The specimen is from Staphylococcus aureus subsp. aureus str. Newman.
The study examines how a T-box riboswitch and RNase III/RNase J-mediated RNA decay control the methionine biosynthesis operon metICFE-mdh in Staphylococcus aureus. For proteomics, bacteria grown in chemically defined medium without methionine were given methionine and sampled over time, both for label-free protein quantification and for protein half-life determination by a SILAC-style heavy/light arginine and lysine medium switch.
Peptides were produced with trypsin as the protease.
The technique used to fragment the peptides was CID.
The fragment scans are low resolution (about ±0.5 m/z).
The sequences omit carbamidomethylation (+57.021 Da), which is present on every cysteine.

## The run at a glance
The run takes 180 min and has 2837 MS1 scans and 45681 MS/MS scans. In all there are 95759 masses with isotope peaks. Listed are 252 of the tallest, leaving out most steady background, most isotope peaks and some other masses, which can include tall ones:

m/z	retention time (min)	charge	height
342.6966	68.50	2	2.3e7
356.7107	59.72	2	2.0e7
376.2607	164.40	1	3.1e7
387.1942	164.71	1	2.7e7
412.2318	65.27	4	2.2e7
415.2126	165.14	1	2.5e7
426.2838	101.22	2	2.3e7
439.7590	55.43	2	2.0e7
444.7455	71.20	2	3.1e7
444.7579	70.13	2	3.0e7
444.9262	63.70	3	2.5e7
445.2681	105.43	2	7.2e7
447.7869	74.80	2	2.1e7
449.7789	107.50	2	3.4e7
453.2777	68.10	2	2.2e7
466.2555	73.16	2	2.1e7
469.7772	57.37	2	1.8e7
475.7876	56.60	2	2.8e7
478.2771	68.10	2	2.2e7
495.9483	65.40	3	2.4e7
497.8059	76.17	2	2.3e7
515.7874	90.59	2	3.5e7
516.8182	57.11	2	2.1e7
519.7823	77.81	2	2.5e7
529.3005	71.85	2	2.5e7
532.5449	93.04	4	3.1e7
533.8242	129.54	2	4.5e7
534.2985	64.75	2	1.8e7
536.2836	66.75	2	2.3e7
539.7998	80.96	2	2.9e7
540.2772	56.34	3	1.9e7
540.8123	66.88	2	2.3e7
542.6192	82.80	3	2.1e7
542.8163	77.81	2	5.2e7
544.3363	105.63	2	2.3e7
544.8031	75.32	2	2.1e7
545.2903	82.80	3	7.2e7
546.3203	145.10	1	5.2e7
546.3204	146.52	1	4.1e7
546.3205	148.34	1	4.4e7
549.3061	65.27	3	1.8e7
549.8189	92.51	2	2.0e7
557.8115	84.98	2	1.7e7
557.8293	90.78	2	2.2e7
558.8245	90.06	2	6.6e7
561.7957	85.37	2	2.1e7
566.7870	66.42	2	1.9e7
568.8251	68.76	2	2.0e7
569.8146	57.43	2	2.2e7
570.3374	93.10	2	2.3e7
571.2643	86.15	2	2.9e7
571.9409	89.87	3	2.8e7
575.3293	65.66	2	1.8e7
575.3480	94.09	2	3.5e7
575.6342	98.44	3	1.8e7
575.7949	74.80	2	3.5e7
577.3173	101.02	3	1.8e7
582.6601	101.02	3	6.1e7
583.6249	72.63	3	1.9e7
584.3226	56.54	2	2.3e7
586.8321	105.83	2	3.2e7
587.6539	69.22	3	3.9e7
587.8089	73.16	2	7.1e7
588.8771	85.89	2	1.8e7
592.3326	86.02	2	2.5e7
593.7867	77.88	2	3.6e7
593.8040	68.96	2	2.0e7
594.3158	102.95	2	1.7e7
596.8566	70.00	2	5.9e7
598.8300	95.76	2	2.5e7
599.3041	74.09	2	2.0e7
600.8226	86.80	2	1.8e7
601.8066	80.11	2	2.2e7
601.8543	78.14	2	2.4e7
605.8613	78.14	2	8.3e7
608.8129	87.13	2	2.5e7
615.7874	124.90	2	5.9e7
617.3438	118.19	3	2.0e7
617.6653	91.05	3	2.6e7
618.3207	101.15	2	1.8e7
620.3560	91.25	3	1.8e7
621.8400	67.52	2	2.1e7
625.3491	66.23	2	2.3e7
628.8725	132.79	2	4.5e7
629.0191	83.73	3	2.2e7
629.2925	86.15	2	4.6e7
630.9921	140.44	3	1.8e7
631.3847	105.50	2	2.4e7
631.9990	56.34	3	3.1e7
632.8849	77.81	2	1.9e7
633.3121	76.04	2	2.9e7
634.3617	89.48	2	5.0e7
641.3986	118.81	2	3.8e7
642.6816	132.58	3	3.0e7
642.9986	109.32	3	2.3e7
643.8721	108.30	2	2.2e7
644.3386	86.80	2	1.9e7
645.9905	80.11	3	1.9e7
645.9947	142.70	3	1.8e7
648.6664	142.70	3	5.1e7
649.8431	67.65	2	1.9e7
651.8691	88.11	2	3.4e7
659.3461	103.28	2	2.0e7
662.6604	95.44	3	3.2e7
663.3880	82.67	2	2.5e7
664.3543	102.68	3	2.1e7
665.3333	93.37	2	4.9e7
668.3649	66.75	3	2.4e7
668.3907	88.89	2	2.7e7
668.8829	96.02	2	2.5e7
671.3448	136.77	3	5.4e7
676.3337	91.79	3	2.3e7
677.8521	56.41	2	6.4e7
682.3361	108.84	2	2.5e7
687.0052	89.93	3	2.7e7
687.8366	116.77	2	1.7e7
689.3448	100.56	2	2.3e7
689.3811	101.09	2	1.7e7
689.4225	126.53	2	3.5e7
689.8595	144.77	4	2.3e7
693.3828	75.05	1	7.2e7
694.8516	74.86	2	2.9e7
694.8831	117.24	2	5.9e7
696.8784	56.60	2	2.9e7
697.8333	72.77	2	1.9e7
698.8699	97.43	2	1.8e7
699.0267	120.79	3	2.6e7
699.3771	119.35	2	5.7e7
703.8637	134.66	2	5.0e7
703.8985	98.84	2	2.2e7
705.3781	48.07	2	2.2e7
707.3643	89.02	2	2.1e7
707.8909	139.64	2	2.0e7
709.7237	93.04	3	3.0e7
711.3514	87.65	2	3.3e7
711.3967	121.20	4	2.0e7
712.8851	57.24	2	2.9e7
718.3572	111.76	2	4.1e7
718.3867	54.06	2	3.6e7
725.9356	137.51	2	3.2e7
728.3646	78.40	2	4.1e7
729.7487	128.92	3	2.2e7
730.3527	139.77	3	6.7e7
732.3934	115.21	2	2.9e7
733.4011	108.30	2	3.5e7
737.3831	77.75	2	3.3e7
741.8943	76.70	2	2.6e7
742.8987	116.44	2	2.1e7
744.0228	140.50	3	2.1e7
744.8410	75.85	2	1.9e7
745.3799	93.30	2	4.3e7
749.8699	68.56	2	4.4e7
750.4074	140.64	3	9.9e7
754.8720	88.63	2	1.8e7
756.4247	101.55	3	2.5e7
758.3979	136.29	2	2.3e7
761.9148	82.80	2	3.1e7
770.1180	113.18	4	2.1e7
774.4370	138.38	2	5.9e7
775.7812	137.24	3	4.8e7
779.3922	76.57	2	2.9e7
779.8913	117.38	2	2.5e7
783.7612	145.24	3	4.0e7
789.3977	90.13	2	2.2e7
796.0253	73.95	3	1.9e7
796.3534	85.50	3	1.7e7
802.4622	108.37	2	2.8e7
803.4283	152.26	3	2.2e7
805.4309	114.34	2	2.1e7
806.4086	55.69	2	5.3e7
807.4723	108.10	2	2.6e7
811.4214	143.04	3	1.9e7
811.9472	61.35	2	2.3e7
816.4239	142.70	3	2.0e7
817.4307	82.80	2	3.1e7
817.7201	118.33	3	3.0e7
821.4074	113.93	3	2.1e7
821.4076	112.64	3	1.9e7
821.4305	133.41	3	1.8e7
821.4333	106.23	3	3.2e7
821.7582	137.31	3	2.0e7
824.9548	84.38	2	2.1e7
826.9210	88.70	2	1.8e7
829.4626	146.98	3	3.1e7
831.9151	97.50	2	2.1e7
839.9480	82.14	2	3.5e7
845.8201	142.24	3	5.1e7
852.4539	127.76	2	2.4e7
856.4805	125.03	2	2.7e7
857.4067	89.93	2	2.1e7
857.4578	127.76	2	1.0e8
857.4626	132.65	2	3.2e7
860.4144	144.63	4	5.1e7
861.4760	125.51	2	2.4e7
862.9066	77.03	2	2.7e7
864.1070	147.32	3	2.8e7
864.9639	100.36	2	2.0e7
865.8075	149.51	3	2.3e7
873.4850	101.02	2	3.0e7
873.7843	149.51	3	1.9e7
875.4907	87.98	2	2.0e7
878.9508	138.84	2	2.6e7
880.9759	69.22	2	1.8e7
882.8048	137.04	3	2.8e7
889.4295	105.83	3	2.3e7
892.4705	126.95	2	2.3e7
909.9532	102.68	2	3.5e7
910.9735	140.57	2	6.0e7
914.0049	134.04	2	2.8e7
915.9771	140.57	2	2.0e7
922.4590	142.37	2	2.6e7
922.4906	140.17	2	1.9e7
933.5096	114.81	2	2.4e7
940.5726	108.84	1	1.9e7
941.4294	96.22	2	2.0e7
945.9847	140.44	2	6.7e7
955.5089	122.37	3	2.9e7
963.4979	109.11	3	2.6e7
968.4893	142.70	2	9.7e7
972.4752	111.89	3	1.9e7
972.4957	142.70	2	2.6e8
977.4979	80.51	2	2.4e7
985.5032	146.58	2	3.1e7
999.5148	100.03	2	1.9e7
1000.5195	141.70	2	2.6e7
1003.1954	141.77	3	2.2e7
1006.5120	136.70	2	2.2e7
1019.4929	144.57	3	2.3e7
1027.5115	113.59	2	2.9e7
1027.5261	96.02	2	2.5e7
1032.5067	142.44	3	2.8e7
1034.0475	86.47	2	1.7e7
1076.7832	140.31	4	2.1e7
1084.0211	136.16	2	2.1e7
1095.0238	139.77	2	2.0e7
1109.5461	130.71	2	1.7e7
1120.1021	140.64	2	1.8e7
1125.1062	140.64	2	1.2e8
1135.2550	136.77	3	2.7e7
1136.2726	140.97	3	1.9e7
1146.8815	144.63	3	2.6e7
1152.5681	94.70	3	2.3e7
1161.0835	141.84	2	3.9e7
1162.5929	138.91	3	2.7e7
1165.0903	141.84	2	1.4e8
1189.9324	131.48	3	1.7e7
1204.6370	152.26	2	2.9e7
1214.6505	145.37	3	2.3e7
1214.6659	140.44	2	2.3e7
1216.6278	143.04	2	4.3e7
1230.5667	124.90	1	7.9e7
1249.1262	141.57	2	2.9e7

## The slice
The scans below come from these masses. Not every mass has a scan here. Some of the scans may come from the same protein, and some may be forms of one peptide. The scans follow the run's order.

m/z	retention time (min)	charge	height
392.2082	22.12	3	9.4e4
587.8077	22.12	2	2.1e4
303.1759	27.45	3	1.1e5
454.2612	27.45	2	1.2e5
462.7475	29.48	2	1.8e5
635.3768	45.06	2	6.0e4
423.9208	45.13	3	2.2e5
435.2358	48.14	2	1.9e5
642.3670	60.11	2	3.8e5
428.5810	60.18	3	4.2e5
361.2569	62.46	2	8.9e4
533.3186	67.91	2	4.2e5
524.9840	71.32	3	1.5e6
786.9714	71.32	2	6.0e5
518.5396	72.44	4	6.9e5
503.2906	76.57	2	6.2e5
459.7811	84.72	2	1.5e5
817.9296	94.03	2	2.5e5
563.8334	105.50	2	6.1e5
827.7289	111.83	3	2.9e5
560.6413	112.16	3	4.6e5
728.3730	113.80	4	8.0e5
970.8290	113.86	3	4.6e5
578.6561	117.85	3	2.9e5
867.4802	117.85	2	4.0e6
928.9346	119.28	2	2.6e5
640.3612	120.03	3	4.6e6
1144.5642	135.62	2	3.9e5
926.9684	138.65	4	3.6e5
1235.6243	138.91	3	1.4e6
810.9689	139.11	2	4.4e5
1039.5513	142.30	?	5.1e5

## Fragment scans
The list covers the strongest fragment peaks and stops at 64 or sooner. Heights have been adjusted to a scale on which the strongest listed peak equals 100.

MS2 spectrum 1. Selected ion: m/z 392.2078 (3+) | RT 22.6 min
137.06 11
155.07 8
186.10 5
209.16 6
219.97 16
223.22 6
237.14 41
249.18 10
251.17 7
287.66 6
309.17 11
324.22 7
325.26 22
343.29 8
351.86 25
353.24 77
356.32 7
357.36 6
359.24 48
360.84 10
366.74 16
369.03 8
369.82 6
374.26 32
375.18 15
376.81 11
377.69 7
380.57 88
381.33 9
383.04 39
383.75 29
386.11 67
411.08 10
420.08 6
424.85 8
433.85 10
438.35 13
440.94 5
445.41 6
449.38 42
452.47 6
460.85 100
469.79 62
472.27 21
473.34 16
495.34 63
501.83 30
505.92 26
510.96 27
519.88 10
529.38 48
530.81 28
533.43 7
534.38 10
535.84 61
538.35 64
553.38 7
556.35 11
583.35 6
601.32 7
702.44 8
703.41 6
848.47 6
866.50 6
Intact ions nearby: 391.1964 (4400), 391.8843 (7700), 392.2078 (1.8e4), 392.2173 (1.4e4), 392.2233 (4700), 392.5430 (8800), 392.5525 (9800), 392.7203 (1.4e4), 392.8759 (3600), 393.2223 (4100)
Peak labels: {"y1-18": 137.06, "y1": 155.07, "a2": 209.16, "b2": 237.14, "b5(2+)": 287.66, "y3": 309.17, "y6(2+)": 351.86, "y9(3+)": 359.24, "b7-18(2+)": 424.85, "b7(2+)": 433.85, "y8(2+)": 469.79, "y4": 472.27, "b9-18(2+)": 501.83, "b9(2+)": 510.96, "y9(2+)": 538.35, "b5-18": 556.35, "y5-18": 583.35, "y5": 601.32, "y6": 702.44, "b7-18": 848.47, "b7": 866.50}
Match: VHVHTEYPGK[Label:13C(6)15N(2)] 0.99
Source protein: Uncharacterized protein SAV1226 (SAV1226, Q99UP2)

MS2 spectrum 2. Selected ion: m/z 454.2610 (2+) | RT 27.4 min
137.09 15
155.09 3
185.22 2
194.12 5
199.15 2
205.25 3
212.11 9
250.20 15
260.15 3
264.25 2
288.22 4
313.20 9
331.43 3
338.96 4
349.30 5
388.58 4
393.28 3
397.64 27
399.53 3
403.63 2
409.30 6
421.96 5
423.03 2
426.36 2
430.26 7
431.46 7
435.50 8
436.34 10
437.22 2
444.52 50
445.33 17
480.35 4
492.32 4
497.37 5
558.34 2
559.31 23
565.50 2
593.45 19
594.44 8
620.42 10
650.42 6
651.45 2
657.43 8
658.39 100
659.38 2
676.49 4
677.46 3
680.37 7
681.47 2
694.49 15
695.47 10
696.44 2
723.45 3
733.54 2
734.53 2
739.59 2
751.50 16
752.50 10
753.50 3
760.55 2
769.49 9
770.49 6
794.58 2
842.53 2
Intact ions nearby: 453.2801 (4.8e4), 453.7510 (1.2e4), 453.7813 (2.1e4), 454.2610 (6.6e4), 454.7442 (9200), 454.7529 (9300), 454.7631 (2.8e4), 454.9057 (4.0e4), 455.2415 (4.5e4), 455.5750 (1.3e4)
Peak labels: {"y1": 185.22, "b2": 250.20, "b3-18": 331.43, "b3": 349.30, "y6(2+)": 397.64, "y3": 430.26, "y4": 559.31, "y5": 658.39, "y5 13C": 659.38, "b6": 723.45, "y6": 794.58}
Match: LK[Label:13C(6)15N(2)]VENMR[Label:13C(6)15N(4)] 0.99
Source protein: Uncharacterized protein SAV1226 (SAV1226, Q99UP2)

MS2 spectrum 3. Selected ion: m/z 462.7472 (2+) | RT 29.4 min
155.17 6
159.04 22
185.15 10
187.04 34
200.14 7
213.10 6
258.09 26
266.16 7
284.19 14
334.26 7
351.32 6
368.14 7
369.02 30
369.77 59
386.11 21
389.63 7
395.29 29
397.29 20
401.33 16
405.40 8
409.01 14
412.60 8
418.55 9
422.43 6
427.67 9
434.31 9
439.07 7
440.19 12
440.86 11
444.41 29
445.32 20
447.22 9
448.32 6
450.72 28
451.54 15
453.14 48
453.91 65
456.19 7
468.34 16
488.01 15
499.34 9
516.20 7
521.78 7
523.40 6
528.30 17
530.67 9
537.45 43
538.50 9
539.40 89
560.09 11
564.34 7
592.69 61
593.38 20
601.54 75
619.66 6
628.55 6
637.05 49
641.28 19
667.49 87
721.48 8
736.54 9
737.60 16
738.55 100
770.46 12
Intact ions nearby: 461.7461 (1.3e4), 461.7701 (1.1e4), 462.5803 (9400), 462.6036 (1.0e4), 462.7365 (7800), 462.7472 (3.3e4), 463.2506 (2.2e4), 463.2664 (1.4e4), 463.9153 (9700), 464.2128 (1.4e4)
Peak labels: {"y1": 155.17, "a2": 159.04, "b2": 187.04, "b3": 258.09, "y2-18": 266.16, "y2": 284.19, "y6(2+)": 334.26, "b4-18": 368.14, "y7(2+)": 369.77, "b4": 386.11, "y3": 397.29, "y8(2+)": 405.40, "b5-17": 440.19, "parent-18(2+)": 453.91, "y4": 468.34, "b6": 528.30, "y5": 539.40, "b7": 641.28, "y6": 667.49, "y7-17": 721.48, "y7": 738.55, "b8": 770.46}
Match: DAAQAAIEK[Label:13C(6)15N(2)] 0.99
Source protein: Uncharacterized protein SAV1226 (SAV1226, Q99UP2)

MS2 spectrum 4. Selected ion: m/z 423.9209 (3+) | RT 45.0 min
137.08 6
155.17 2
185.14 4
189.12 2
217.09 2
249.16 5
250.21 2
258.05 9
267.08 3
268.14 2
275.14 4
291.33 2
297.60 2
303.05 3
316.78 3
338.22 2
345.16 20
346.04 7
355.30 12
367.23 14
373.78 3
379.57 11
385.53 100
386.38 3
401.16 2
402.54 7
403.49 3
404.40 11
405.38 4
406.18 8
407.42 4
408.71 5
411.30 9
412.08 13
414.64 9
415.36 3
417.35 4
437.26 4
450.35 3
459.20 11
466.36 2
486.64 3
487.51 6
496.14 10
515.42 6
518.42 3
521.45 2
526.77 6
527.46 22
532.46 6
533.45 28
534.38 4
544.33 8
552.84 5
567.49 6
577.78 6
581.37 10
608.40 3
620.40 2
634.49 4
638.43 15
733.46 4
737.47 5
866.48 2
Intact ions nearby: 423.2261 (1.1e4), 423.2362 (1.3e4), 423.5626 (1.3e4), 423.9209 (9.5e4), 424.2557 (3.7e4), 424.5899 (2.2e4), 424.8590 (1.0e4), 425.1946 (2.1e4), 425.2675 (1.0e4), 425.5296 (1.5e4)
Peak labels: {"y1": 155.17, "a2": 189.12, "b2": 217.09, "y5(2+)": 316.78, "y6(2+)": 345.16, "y10(3+)": 385.53, "y3": 404.40, "y3 13C": 405.38, "y8(2+)": 459.20, "b4": 466.36, "y4-18": 515.42, "y9(2+)": 527.46, "y4": 533.45, "y4 13C": 534.38, "b5": 581.37, "b6": 638.43, "b7": 737.47, "b8": 866.48}
Match: DTK[Label:13C(6)15N(2)]IDGVEIK[Label:13C(6)15N(2)]K[Label:13C(6)15N(2)] 0.99
Source protein: Uncharacterized protein SAV1226 (SAV1226, Q99UP2)

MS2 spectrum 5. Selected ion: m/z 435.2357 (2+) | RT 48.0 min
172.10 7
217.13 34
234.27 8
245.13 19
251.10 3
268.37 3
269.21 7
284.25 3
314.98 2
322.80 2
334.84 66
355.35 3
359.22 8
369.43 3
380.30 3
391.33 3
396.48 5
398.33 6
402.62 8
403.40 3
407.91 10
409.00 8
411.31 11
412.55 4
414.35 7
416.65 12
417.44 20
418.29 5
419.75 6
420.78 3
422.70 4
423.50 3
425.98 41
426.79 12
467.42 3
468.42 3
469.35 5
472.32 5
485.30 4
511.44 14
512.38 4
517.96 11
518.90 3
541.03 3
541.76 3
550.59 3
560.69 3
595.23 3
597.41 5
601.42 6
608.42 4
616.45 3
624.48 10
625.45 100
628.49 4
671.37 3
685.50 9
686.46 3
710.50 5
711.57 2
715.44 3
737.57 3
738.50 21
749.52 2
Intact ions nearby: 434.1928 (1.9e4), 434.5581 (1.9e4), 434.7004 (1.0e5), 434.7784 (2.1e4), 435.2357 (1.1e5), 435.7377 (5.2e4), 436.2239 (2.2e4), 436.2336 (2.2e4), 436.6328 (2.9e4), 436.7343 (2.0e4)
Peak labels: {"a2": 217.13, "b2": 245.13, "y2": 269.21, "b3": 359.22, "y3-18": 380.30, "y3": 398.33, "parent-18(2+)": 425.98, "b4": 472.32, "y4": 511.44, "y4 13C": 512.38, "b5": 601.42, "y5-17": 608.42, "y5": 625.45, "b6": 715.44, "y6": 738.50}
Match: MLNLENK[Label:13C(6)15N(2)] 0.85; alternatively MINLENK[Label:13C(6)15N(2)] 0.15
The I/L forms fit the peaks equally well.
Source protein: Enoyl-[acyl-carrier-protein] reductase [NADPH] (NWMN_0881, A0A0H3K7V7)

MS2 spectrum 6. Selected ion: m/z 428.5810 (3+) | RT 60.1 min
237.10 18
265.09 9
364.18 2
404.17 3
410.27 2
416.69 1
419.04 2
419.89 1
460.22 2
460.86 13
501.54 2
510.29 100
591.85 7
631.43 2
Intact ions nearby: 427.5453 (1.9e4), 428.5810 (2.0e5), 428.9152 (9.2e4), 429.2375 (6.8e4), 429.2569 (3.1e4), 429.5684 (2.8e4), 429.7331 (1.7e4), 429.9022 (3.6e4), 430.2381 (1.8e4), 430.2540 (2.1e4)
Peak labels: {"a2": 237.10, "b2": 265.09, "y7(2+)": 404.17, "y8(2+)": 460.86, "y9(2+)": 510.29, "y10(2+)": 591.85}
Match: TYVIMGIANK[Label:13C(6)15N(2)]R[Label:13C(6)15N(4)] 0.90
Source protein: Enoyl-[acyl-carrier-protein] reductase [NADPH] (NWMN_0881, A0A0H3K7V7)

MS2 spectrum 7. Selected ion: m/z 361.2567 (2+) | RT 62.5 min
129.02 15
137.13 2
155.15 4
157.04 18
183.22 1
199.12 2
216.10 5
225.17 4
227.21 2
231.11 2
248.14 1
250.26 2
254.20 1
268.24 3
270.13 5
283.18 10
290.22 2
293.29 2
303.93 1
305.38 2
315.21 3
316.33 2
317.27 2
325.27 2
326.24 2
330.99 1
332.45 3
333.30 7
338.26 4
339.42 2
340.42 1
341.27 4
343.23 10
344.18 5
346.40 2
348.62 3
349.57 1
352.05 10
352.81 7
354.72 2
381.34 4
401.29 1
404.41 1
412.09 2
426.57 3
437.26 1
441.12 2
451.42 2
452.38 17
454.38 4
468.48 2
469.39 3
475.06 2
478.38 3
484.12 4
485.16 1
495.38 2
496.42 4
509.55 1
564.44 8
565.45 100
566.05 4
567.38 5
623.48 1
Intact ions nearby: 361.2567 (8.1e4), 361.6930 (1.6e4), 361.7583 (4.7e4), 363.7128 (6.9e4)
Peak labels: {"a2": 129.02, "y1": 155.15, "b2": 157.04, "y2": 268.24, "b3": 270.13, "y5(2+)": 283.18, "b4": 341.27, "parent-18(2+)": 352.05, "y3": 381.34, "y4": 452.38, "b5": 454.38, "y5": 565.45, "b6": 567.38}
Match: GVIAIIK[Label:13C(6)15N(2)] 0.99
Source protein: Uncharacterized protein (NWMN_0387, A0A0H3K6Z2)

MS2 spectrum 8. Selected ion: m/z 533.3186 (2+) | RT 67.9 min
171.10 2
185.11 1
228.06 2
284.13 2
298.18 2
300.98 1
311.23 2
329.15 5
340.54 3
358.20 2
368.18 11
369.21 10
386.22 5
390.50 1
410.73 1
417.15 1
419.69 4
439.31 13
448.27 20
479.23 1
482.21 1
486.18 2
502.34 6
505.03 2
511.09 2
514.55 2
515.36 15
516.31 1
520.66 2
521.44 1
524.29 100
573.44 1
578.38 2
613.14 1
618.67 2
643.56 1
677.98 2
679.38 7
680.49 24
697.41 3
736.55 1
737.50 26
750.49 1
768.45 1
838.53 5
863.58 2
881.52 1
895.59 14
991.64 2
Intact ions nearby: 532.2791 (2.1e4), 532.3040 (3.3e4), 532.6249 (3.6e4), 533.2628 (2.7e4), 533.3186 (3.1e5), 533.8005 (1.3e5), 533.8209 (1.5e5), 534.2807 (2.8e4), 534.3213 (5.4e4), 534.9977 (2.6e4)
Peak labels: {"b4": 329.15, "b5-18": 368.18, "b5": 386.22, "y8(2+)": 419.69, "y9-18(2+)": 439.31, "y9(2+)": 448.27, "parent-18(2+)": 524.29, "b8-18": 679.38, "y6": 680.49, "b8": 697.41, "y7": 737.50, "y8": 838.53, "b10-18": 863.58, "y9": 895.59}
Match: GLGTGPTIALR[Label:13C(6)15N(4)] 0.99
Source protein: Peptidase M20 dimerisation domain-containing protein (NWMN_0511, A0A0H3K762)

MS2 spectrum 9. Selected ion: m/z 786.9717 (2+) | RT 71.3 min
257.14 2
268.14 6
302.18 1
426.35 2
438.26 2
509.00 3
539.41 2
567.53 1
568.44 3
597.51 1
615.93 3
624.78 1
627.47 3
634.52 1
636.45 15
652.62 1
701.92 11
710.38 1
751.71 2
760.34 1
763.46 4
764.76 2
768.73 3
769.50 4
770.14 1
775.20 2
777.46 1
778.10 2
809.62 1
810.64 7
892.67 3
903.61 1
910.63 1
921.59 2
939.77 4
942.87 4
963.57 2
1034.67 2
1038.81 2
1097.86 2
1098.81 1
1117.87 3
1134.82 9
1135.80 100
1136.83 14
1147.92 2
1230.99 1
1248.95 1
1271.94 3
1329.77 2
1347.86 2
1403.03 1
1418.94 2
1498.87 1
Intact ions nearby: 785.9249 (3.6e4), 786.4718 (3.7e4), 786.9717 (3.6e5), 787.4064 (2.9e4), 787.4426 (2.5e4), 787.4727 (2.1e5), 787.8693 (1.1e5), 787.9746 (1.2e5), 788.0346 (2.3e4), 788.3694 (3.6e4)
Peak labels: {"b4": 438.26, "y11(2+)": 568.44, "y12-18(2+)": 627.47, "y12(2+)": 636.45, "y13(2+)": 701.92, "y14(2+)": 751.71, "b7": 763.46, "parent-18(2+)": 778.10, "y8": 810.64, "y9": 939.77, "b10": 1034.67, "y10": 1038.81, "y11-18": 1117.87, "y11": 1135.80, "y11 13C": 1136.83, "b11": 1147.92, "y12": 1271.94}
Match: AVMK[Label:13C(6)15N(2)]PVEGTILTVAK[Label:13C(6)15N(2)] 0.99
Source protein: Uncharacterized protein SAV1226 (SAV1226, Q99UP2)

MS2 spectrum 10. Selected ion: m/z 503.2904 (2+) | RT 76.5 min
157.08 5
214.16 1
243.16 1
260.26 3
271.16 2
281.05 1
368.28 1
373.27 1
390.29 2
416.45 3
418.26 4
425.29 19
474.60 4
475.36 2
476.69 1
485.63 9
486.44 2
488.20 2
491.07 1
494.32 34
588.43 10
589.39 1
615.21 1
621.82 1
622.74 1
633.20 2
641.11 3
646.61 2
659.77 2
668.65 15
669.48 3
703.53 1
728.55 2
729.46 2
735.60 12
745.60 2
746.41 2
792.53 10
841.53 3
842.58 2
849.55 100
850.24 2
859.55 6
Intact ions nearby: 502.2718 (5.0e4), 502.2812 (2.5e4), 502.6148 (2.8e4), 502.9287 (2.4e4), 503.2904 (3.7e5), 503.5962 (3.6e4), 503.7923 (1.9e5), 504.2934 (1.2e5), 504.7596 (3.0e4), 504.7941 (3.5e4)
Peak labels: {"b2": 157.08, "y2": 260.26, "b4": 271.16, "a5": 390.29, "y8-18(2+)": 416.45, "b5": 418.26, "y8(2+)": 425.29, "parent-18(2+)": 494.32, "y5": 588.43, "y5 13C": 589.39, "b8-17": 729.46, "y6": 735.60, "y7": 792.53, "b9-18": 841.53, "y8": 849.55, "b9": 859.55}
Match: GVGGFNTILK 0.99
Source protein: Enoyl-[acyl-carrier-protein] reductase [NADPH] (NWMN_0881, A0A0H3K7V7)

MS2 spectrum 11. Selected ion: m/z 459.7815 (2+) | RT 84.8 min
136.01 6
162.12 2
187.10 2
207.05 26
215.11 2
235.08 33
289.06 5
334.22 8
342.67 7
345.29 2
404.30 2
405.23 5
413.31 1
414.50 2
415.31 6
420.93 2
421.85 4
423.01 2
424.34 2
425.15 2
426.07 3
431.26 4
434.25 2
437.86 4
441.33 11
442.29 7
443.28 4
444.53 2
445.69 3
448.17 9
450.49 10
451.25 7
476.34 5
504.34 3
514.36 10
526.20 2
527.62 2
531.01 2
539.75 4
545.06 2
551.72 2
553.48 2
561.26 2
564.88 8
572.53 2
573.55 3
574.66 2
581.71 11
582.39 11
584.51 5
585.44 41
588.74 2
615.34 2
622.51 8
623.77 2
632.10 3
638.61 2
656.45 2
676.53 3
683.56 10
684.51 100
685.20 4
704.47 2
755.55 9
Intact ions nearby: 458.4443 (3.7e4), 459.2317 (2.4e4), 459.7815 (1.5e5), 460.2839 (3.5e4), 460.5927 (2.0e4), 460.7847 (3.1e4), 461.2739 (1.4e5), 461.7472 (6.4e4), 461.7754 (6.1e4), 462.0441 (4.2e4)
Peak labels: {"a2": 207.05, "b2": 235.08, "b3": 334.22, "b4": 405.23, "y3": 415.31, "a5": 476.34, "b5": 504.34, "y4": 514.36, "y5": 585.44, "y6": 684.51, "y7": 755.55}
Match: YAVAVFLK[Label:13C(6)15N(2)] 0.98
Source protein: Peptidase M20 dimerisation domain-containing protein (NWMN_0511, A0A0H3K762)

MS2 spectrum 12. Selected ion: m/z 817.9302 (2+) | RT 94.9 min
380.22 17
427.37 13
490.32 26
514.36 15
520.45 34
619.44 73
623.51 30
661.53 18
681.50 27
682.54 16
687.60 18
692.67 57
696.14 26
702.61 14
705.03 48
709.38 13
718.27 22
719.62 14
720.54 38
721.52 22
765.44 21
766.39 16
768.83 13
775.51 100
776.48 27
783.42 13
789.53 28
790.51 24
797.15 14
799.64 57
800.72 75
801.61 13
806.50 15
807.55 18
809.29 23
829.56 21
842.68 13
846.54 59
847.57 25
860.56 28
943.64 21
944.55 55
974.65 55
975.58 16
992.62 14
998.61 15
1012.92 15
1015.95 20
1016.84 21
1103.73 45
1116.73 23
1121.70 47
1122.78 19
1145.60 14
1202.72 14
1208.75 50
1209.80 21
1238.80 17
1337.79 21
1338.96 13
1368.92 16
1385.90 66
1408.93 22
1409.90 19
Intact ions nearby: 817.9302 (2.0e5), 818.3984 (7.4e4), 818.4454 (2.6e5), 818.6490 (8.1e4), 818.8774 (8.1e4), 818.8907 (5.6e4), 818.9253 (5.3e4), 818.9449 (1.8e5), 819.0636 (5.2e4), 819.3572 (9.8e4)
Peak labels: {"b4": 427.37, "y4": 490.32, "b5": 514.36, "y5": 619.44, "b6": 661.53, "y13(2+)": 705.03, "y7": 775.51, "y7 13C": 776.48, "b7": 789.53, "parent-18(2+)": 809.29, "y8-17": 829.56, "y8": 846.54, "y8 13C": 847.57, "b8": 860.56, "y9": 974.65, "y9 13C": 975.58, "b10-18": 998.61, "y10": 1121.70, "y10 13C": 1122.78, "b11": 1145.60, "y11": 1208.75, "y11 13C": 1209.80, "y12": 1337.79, "y12 13C": 1338.96, "y13": 1408.93, "y13 13C": 1409.90}
Match: LLAESFQAGVETAYK[Label:13C(6)15N(2)] 0.99
Source protein: Uncharacterized protein SAV1226 (SAV1226, Q99UP2)

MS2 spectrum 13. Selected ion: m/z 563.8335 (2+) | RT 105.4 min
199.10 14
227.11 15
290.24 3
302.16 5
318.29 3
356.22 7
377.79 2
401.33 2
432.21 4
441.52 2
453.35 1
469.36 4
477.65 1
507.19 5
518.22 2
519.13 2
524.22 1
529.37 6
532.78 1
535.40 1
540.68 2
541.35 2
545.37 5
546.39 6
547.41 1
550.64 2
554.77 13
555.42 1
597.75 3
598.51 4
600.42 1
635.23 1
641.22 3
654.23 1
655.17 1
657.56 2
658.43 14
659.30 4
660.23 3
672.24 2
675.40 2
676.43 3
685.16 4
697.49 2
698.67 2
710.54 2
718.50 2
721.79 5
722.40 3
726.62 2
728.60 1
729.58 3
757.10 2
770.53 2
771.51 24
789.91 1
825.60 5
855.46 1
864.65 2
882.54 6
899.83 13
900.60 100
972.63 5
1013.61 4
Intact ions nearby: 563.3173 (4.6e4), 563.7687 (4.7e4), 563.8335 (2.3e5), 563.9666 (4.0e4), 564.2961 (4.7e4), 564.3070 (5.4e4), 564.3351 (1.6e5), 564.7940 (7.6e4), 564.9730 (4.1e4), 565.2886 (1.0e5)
Peak labels: {"a2": 199.10, "b2": 227.11, "y2": 302.16, "b3": 356.22, "y3": 401.33, "b4": 469.36, "y4": 529.37, "parent-18(2+)": 554.77, "b5": 598.51, "y5": 658.43, "y5 13C": 659.30, "y6": 771.51, "b7": 825.60, "y7-18": 882.54, "y7": 900.60, "b8": 972.63, "y8": 1013.61}
Match: IIELEQVFK[Label:13C(6)15N(2)] 0.99
Source protein: Peptidase M20 dimerisation domain-containing protein (NWMN_0511, A0A0H3K762)

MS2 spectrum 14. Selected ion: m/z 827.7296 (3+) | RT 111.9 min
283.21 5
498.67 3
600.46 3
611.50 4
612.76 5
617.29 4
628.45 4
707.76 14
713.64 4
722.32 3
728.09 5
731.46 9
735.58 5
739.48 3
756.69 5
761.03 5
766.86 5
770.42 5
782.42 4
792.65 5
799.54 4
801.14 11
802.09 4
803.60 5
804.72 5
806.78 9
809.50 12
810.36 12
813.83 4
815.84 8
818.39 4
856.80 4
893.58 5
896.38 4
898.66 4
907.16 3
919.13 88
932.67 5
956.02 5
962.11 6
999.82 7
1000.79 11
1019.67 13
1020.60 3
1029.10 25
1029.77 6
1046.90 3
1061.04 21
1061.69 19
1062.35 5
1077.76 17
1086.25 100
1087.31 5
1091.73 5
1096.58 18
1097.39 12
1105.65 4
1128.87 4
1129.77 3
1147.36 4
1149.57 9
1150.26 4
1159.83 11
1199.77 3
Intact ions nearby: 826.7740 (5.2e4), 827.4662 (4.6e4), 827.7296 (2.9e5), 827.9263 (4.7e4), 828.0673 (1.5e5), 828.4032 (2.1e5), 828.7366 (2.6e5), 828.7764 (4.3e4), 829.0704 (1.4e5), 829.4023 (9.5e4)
Peak labels: {"a2": 283.21, "y15(2+)": 919.13, "y16(2+)": 1000.79, "y17(2+)": 1029.10, "y18(2+)": 1086.25, "y19(2+)": 1159.83}
Match: YFNGYPLIEEEDIYSQDHLK[Label:13C(6)15N(2)] 0.99
Source protein: Uncharacterized protein (NWMN_0947, A0A0H3K7Y9)

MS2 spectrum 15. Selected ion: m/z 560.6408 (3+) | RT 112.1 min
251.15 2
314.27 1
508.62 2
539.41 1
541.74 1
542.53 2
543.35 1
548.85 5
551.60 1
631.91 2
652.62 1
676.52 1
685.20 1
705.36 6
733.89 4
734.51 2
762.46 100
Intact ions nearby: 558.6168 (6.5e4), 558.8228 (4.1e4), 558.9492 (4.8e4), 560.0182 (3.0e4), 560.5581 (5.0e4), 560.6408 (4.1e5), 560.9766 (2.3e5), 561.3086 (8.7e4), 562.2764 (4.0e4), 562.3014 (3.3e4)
Peak labels: {"y13(3+)": 508.62, "y11(2+)": 705.36, "y12(2+)": 733.89, "y13(2+)": 762.46}
Match: GVGGFNTILK[Label:13C(6)15N(2)]EIEER[Label:13C(6)15N(4)] 0.90
Source protein: Enoyl-[acyl-carrier-protein] reductase [NADPH] (NWMN_0881, A0A0H3K7V7)

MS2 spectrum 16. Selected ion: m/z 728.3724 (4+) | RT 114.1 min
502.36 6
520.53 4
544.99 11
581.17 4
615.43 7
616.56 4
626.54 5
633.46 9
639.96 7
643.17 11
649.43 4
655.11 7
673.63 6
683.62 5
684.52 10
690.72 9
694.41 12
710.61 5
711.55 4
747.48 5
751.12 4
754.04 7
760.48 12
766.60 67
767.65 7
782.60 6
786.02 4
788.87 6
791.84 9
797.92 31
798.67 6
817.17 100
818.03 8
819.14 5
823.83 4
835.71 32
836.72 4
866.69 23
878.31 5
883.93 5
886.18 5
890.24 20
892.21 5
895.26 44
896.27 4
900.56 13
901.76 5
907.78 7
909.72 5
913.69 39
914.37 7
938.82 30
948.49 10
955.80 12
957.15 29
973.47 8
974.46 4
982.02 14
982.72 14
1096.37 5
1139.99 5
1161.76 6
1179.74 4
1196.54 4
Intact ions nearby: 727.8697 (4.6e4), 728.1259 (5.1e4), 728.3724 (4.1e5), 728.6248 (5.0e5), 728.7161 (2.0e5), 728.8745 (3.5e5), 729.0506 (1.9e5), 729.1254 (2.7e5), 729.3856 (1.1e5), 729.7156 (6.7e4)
Peak labels: {"b5": 520.53, "b6": 633.46, "b14(2+)": 690.72, "y22(3+)": 760.48, "y14(2+)": 766.60, "y23(3+)": 797.92, "y15(2+)": 817.17, "b8 or y24(3+)": 835.71, "y16(2+)": 866.69, "y25(3+)": 890.24, "y17(2+)": 895.26, "y26(3+)": 913.69, "y18(2+)": 938.82, "b9": 948.49, "y21(2+)": 1096.37, "b12-18": 1161.76, "b12": 1179.74}
Match: TAAYLLSDLSSGVTGENIHVDSGFHAIK[Label:13C(6)15N(2)] 0.99
Source protein: Enoyl-[acyl-carrier-protein] reductase [NADPH] (NWMN_0881, A0A0H3K7V7)

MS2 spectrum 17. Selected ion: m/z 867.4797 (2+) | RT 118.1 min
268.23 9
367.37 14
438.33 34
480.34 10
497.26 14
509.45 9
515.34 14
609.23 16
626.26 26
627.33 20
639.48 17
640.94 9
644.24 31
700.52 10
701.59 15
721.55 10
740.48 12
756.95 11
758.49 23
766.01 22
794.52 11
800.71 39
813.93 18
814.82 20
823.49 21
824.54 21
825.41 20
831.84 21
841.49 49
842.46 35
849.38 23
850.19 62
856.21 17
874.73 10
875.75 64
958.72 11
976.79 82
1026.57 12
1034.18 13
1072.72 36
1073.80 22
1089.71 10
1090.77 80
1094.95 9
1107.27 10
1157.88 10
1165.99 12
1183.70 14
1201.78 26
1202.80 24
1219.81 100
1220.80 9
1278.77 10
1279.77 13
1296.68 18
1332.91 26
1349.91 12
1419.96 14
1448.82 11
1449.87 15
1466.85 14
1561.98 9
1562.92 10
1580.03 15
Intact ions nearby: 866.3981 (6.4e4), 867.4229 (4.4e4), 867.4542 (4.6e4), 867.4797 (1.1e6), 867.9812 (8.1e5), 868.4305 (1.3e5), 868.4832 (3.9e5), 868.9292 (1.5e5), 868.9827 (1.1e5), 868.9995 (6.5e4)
Peak labels: {"y2": 268.23, "y3": 367.37, "y4": 438.33, "b5-18": 497.26, "b5": 515.34, "b6-18": 626.26, "b6": 644.24, "b7-18": 740.48, "b7": 758.49, "b8-18": 841.49, "y8": 875.75, "y9-18": 958.72, "y9": 976.79, "y10": 1090.77, "b11": 1183.70, "y11-18": 1201.78, "y11-18 13C": 1202.80, "y11": 1219.81, "y11 13C": 1220.80, "b12-18": 1278.77, "b12-17": 1279.77, "b12": 1296.68, "y12": 1332.91, "b13-18": 1349.91, "y13": 1419.96, "b14-18": 1448.82, "b14-17": 1449.87, "b14": 1466.85, "b15-18": 1561.98, "b15-17": 1562.92, "b15": 1580.03}
Match: ANESLENTPNLLAVLK[Label:13C(6)15N(2)] 0.99
Source protein: Uncharacterized protein SAV1226 (SAV1226, Q99UP2)

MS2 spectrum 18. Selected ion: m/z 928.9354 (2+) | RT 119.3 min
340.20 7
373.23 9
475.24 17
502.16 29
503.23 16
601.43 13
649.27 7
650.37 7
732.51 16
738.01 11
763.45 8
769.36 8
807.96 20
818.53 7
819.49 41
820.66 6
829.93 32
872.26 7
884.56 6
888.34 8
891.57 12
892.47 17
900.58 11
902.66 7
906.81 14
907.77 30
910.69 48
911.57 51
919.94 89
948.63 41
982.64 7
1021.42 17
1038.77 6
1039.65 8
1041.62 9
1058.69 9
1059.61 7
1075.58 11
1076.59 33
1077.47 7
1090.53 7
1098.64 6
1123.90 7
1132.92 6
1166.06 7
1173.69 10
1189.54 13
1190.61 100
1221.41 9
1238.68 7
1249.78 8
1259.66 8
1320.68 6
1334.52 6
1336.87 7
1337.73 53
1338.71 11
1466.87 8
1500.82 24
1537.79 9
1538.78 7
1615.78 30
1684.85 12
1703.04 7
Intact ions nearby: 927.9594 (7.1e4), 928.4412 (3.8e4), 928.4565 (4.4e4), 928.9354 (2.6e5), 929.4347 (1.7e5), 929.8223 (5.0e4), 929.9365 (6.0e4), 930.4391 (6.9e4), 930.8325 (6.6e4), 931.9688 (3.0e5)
Peak labels: {"b3-17": 340.20, "y3": 373.23, "b4-18 or y4": 502.16, "y5": 601.43, "b5-18": 649.27, "y6": 732.51, "b6-18": 763.45, "y7": 819.49, "y7 13C": 820.66, "b7-18": 891.57, "b7-17": 892.47, "parent-18(2+)": 919.94, "y8": 948.63, "b8-17": 1021.42, "y9": 1076.59, "y9 13C": 1077.47, "y10-17": 1173.69, "y10": 1190.61, "b10-18": 1238.68, "y11-17": 1320.68, "y11": 1337.73, "y11 13C": 1338.71, "y12": 1500.82, "b13-18": 1537.79, "y13": 1615.78, "b14-18": 1684.85}
Match: QLDYFNQESMVEAFK[Label:13C(6)15N(2)] 0.99
Source protein: Uncharacterized protein (NWMN_0387, A0A0H3K6Z2)

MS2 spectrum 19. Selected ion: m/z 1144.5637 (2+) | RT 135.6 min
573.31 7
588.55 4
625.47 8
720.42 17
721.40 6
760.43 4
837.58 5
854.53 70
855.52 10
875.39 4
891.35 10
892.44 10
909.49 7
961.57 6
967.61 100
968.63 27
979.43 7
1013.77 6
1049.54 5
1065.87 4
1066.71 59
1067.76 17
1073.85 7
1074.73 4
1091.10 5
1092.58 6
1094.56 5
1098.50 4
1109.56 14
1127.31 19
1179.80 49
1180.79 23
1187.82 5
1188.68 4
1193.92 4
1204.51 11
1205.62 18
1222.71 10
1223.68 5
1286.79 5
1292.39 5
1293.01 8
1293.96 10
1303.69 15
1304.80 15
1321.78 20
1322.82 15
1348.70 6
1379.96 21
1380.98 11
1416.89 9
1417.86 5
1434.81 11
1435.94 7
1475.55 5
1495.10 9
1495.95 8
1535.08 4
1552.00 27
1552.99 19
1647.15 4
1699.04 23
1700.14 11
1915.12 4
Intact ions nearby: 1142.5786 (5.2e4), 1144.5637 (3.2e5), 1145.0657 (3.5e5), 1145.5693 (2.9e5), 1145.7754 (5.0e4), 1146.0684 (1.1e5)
Peak labels: {"b5-17": 573.31, "y5": 625.47, "b6-17": 720.42, "b6-17 13C": 721.40, "y7-17": 837.58, "y7": 854.53, "y7 13C": 855.52, "b8-18": 891.35, "b8-17": 892.44, "b8": 909.49, "y8": 967.61, "y8 13C": 968.63, "b9-17": 979.43, "y9": 1066.71, "y9 13C": 1067.76, "b10-17": 1092.58, "b10": 1109.56, "y10": 1179.80, "y10 13C": 1180.79, "b11-17": 1205.62, "b11": 1222.71, "b11 13C": 1223.68, "y11": 1293.01, "b12-18": 1303.69, "b12": 1321.78, "b12 13C": 1322.82, "y12": 1379.96, "y12 13C": 1380.98, "b13-18": 1416.89, "b13": 1434.81, "b13 13C": 1435.94, "y13": 1495.10, "y13 13C": 1495.95, "y14": 1552.00, "y14 13C": 1552.99, "y15": 1699.04, "y15 13C": 1700.14}
Match: QDMSQFGDSLLVINDEEIVK[Label:13C(6)15N(2)] 0.99
Source protein: Uncharacterized protein SAV1226 (SAV1226, Q99UP2)

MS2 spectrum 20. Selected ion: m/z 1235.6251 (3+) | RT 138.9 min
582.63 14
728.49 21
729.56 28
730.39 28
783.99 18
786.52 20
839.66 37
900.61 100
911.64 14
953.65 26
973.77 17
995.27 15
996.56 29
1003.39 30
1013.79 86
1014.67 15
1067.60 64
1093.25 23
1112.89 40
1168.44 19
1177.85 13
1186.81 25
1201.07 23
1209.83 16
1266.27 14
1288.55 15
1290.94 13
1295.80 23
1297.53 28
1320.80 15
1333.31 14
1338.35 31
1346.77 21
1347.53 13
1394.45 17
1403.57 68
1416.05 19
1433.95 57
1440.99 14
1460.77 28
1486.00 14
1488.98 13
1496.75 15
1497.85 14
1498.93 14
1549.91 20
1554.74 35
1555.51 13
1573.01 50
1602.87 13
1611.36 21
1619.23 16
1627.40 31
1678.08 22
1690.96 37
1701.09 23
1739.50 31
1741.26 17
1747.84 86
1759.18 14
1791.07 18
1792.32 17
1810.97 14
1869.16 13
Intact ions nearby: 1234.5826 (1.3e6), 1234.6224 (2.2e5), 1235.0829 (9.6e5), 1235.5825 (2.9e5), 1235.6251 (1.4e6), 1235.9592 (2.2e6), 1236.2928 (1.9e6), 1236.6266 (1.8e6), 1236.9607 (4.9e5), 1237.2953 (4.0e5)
Peak labels: {"y5": 582.63, "y6": 729.56, "y7": 786.52, "b7": 839.66, "y8 or y16(2+)": 900.61, "b16(2+)": 953.65, "b17(2+)": 1003.39, "y9": 1013.79, "y10": 1112.89, "b20(2+)": 1168.44, "b22-18(2+)": 1288.55, "b22(2+)": 1297.53, "y23(2+)": 1320.80, "b23(2+)": 1346.77, "b24-18(2+)": 1394.45, "b24(2+)": 1403.57, "y25(2+)": 1433.95, "y13": 1486.00, "b26(2+) or y26-18(2+)": 1488.98, "b13": 1549.91, "y27(2+)": 1554.74, "y14": 1573.01, "y28(2+)": 1611.36, "b14": 1678.08, "b29(2+)": 1690.96, "y15": 1701.09, "b30(2+)": 1747.84, "b15": 1791.07}
Match: LLEQLNQPEAHLYQIDVQSDEEVINGFEQIGK[Label:13C(6)15N(2)] 0.99
Source protein: Enoyl-[acyl-carrier-protein] reductase [NADPH] (NWMN_0881, A0A0H3K7V7)

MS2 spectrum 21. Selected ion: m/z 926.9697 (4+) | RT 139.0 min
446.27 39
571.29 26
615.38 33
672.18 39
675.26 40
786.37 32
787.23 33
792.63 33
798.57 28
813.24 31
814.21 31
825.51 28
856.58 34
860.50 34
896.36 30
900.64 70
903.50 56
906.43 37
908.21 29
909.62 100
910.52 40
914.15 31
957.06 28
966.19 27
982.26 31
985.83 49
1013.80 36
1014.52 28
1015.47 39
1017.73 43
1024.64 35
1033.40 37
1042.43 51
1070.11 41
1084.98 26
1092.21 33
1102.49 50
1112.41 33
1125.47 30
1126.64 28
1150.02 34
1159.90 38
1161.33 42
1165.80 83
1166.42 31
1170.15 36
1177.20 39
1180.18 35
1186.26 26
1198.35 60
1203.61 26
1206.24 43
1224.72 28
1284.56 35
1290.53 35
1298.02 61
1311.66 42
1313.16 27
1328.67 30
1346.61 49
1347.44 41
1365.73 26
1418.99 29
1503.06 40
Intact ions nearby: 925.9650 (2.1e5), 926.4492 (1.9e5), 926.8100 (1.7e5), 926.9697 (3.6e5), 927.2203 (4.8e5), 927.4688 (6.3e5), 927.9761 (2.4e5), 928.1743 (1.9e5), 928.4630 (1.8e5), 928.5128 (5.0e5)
The same neutral mass as scan 20, in a different charge state and at about the same time. Recurring here: that scan's b23(2+), y7 and y10.
Peak labels: {"y7": 786.37, "b15(2+)": 896.36, "y16(2+) or y8": 900.64, "y18(2+)": 1014.52, "y10": 1112.41, "y11-17": 1224.72, "b23(2+)": 1346.61}
Match: LLEQLNQPEAHLYQIDVQSDEEVINGFEQIGK[Label:13C(6)15N(2)] 0.90
Source protein: Enoyl-[acyl-carrier-protein] reductase [NADPH] (NWMN_0881, A0A0H3K7V7)

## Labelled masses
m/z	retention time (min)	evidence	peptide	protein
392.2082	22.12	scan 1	VHVHTEYPGK[Label:13C(6)15N(2)]	SAV1226
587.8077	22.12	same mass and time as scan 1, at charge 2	VHVHTEYPGK[Label:13C(6)15N(2)]	SAV1226
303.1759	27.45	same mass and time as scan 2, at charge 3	LK[Label:13C(6)15N(2)]VENMR[Label:13C(6)15N(4)]	SAV1226
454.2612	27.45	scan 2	LK[Label:13C(6)15N(2)]VENMR[Label:13C(6)15N(4)]	SAV1226
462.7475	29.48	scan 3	DAAQAAIEK[Label:13C(6)15N(2)]	SAV1226
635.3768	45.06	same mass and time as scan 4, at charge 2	DTK[Label:13C(6)15N(2)]IDGVEIK[Label:13C(6)15N(2)]K[Label:13C(6)15N(2)]	SAV1226
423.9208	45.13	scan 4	DTK[Label:13C(6)15N(2)]IDGVEIK[Label:13C(6)15N(2)]K[Label:13C(6)15N(2)]	SAV1226
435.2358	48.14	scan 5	MLNLENK[Label:13C(6)15N(2)]	Enoyl-[acyl-carrier-protein] reductase [NADPH] (A0A0H3K7V7)
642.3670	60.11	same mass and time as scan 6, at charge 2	TYVIMGIANK[Label:13C(6)15N(2)]R[Label:13C(6)15N(4)]	Enoyl-[acyl-carrier-protein] reductase [NADPH] (A0A0H3K7V7)
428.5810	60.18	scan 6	TYVIMGIANK[Label:13C(6)15N(2)]R[Label:13C(6)15N(4)]	Enoyl-[acyl-carrier-protein] reductase [NADPH] (A0A0H3K7V7)
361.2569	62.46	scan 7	GVIAIIK[Label:13C(6)15N(2)]	Uncharacterized protein (A0A0H3K6Z2)
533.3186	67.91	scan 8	GLGTGPTIALR[Label:13C(6)15N(4)]	Peptidase M20 dimerisation domain-containing protein (A0A0H3K762)
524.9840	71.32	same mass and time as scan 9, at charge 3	AVMK[Label:13C(6)15N(2)]PVEGTILTVAK[Label:13C(6)15N(2)]	SAV1226
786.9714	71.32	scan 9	AVMK[Label:13C(6)15N(2)]PVEGTILTVAK[Label:13C(6)15N(2)]	SAV1226
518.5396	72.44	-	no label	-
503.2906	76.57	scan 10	GVGGFNTILK	Enoyl-[acyl-carrier-protein] reductase [NADPH] (A0A0H3K7V7)
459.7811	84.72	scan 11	YAVAVFLK[Label:13C(6)15N(2)]	Peptidase M20 dimerisation domain-containing protein (A0A0H3K762)
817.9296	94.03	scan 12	LLAESFQAGVETAYK[Label:13C(6)15N(2)]	SAV1226
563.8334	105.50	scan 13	IIELEQVFK[Label:13C(6)15N(2)]	Peptidase M20 dimerisation domain-containing protein (A0A0H3K762)
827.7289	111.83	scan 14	YFNGYPLIEEEDIYSQDHLK[Label:13C(6)15N(2)]	Uncharacterized protein (A0A0H3K7Y9)
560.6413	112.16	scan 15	GVGGFNTILK[Label:13C(6)15N(2)]EIEER[Label:13C(6)15N(4)]	Enoyl-[acyl-carrier-protein] reductase [NADPH] (A0A0H3K7V7)
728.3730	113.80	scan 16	TAAYLLSDLSSGVTGENIHVDSGFHAIK[Label:13C(6)15N(2)]	Enoyl-[acyl-carrier-protein] reductase [NADPH] (A0A0H3K7V7)
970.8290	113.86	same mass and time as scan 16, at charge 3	TAAYLLSDLSSGVTGENIHVDSGFHAIK[Label:13C(6)15N(2)]	Enoyl-[acyl-carrier-protein] reductase [NADPH] (A0A0H3K7V7)
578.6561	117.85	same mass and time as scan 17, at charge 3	ANESLENTPNLLAVLK[Label:13C(6)15N(2)]	SAV1226
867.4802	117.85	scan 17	ANESLENTPNLLAVLK[Label:13C(6)15N(2)]	SAV1226
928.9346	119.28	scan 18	QLDYFNQESMVEAFK[Label:13C(6)15N(2)]	Uncharacterized protein (A0A0H3K6Z2)
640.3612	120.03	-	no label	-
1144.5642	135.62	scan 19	QDMSQFGDSLLVINDEEIVK[Label:13C(6)15N(2)]	SAV1226
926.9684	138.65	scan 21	LLEQLNQPEAHLYQIDVQSDEEVINGFEQIGK[Label:13C(6)15N(2)]	Enoyl-[acyl-carrier-protein] reductase [NADPH] (A0A0H3K7V7)
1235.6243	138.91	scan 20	LLEQLNQPEAHLYQIDVQSDEEVINGFEQIGK[Label:13C(6)15N(2)]	Enoyl-[acyl-carrier-protein] reductase [NADPH] (A0A0H3K7V7)
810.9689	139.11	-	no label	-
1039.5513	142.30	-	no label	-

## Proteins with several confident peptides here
- Scans 1, 2, 3, 4, 9, 12, 17 and 19: 8 peptides of Uncharacterized protein SAV1226 (SAV1226, Q99UP2). These scans cover residues 108-146, 164-179, 261-290, 304-310 and 455-465 of its 548 residues.
- Scans 5, 6, 10, 15, 16, 20 and 21: 6 peptides of Enoyl-[acyl-carrier-protein] reductase [NADPH] (NWMN_0881, A0A0H3K7V7). These scans cover residues 1-18, 51-82, 200-214 and 229-256 of its 256 residues.
- Scans 7 and 18: 2 peptides of Uncharacterized protein (NWMN_0387, A0A0H3K6Z2). These scans cover residues 50-64 and 180-186 of its 281 residues.
- Scans 8, 11 and 13: 3 peptides of Peptidase M20 dimerisation domain-containing protein (NWMN_0511, A0A0H3K762). These scans cover residues 68-78 and 376-392 of its 394 residues.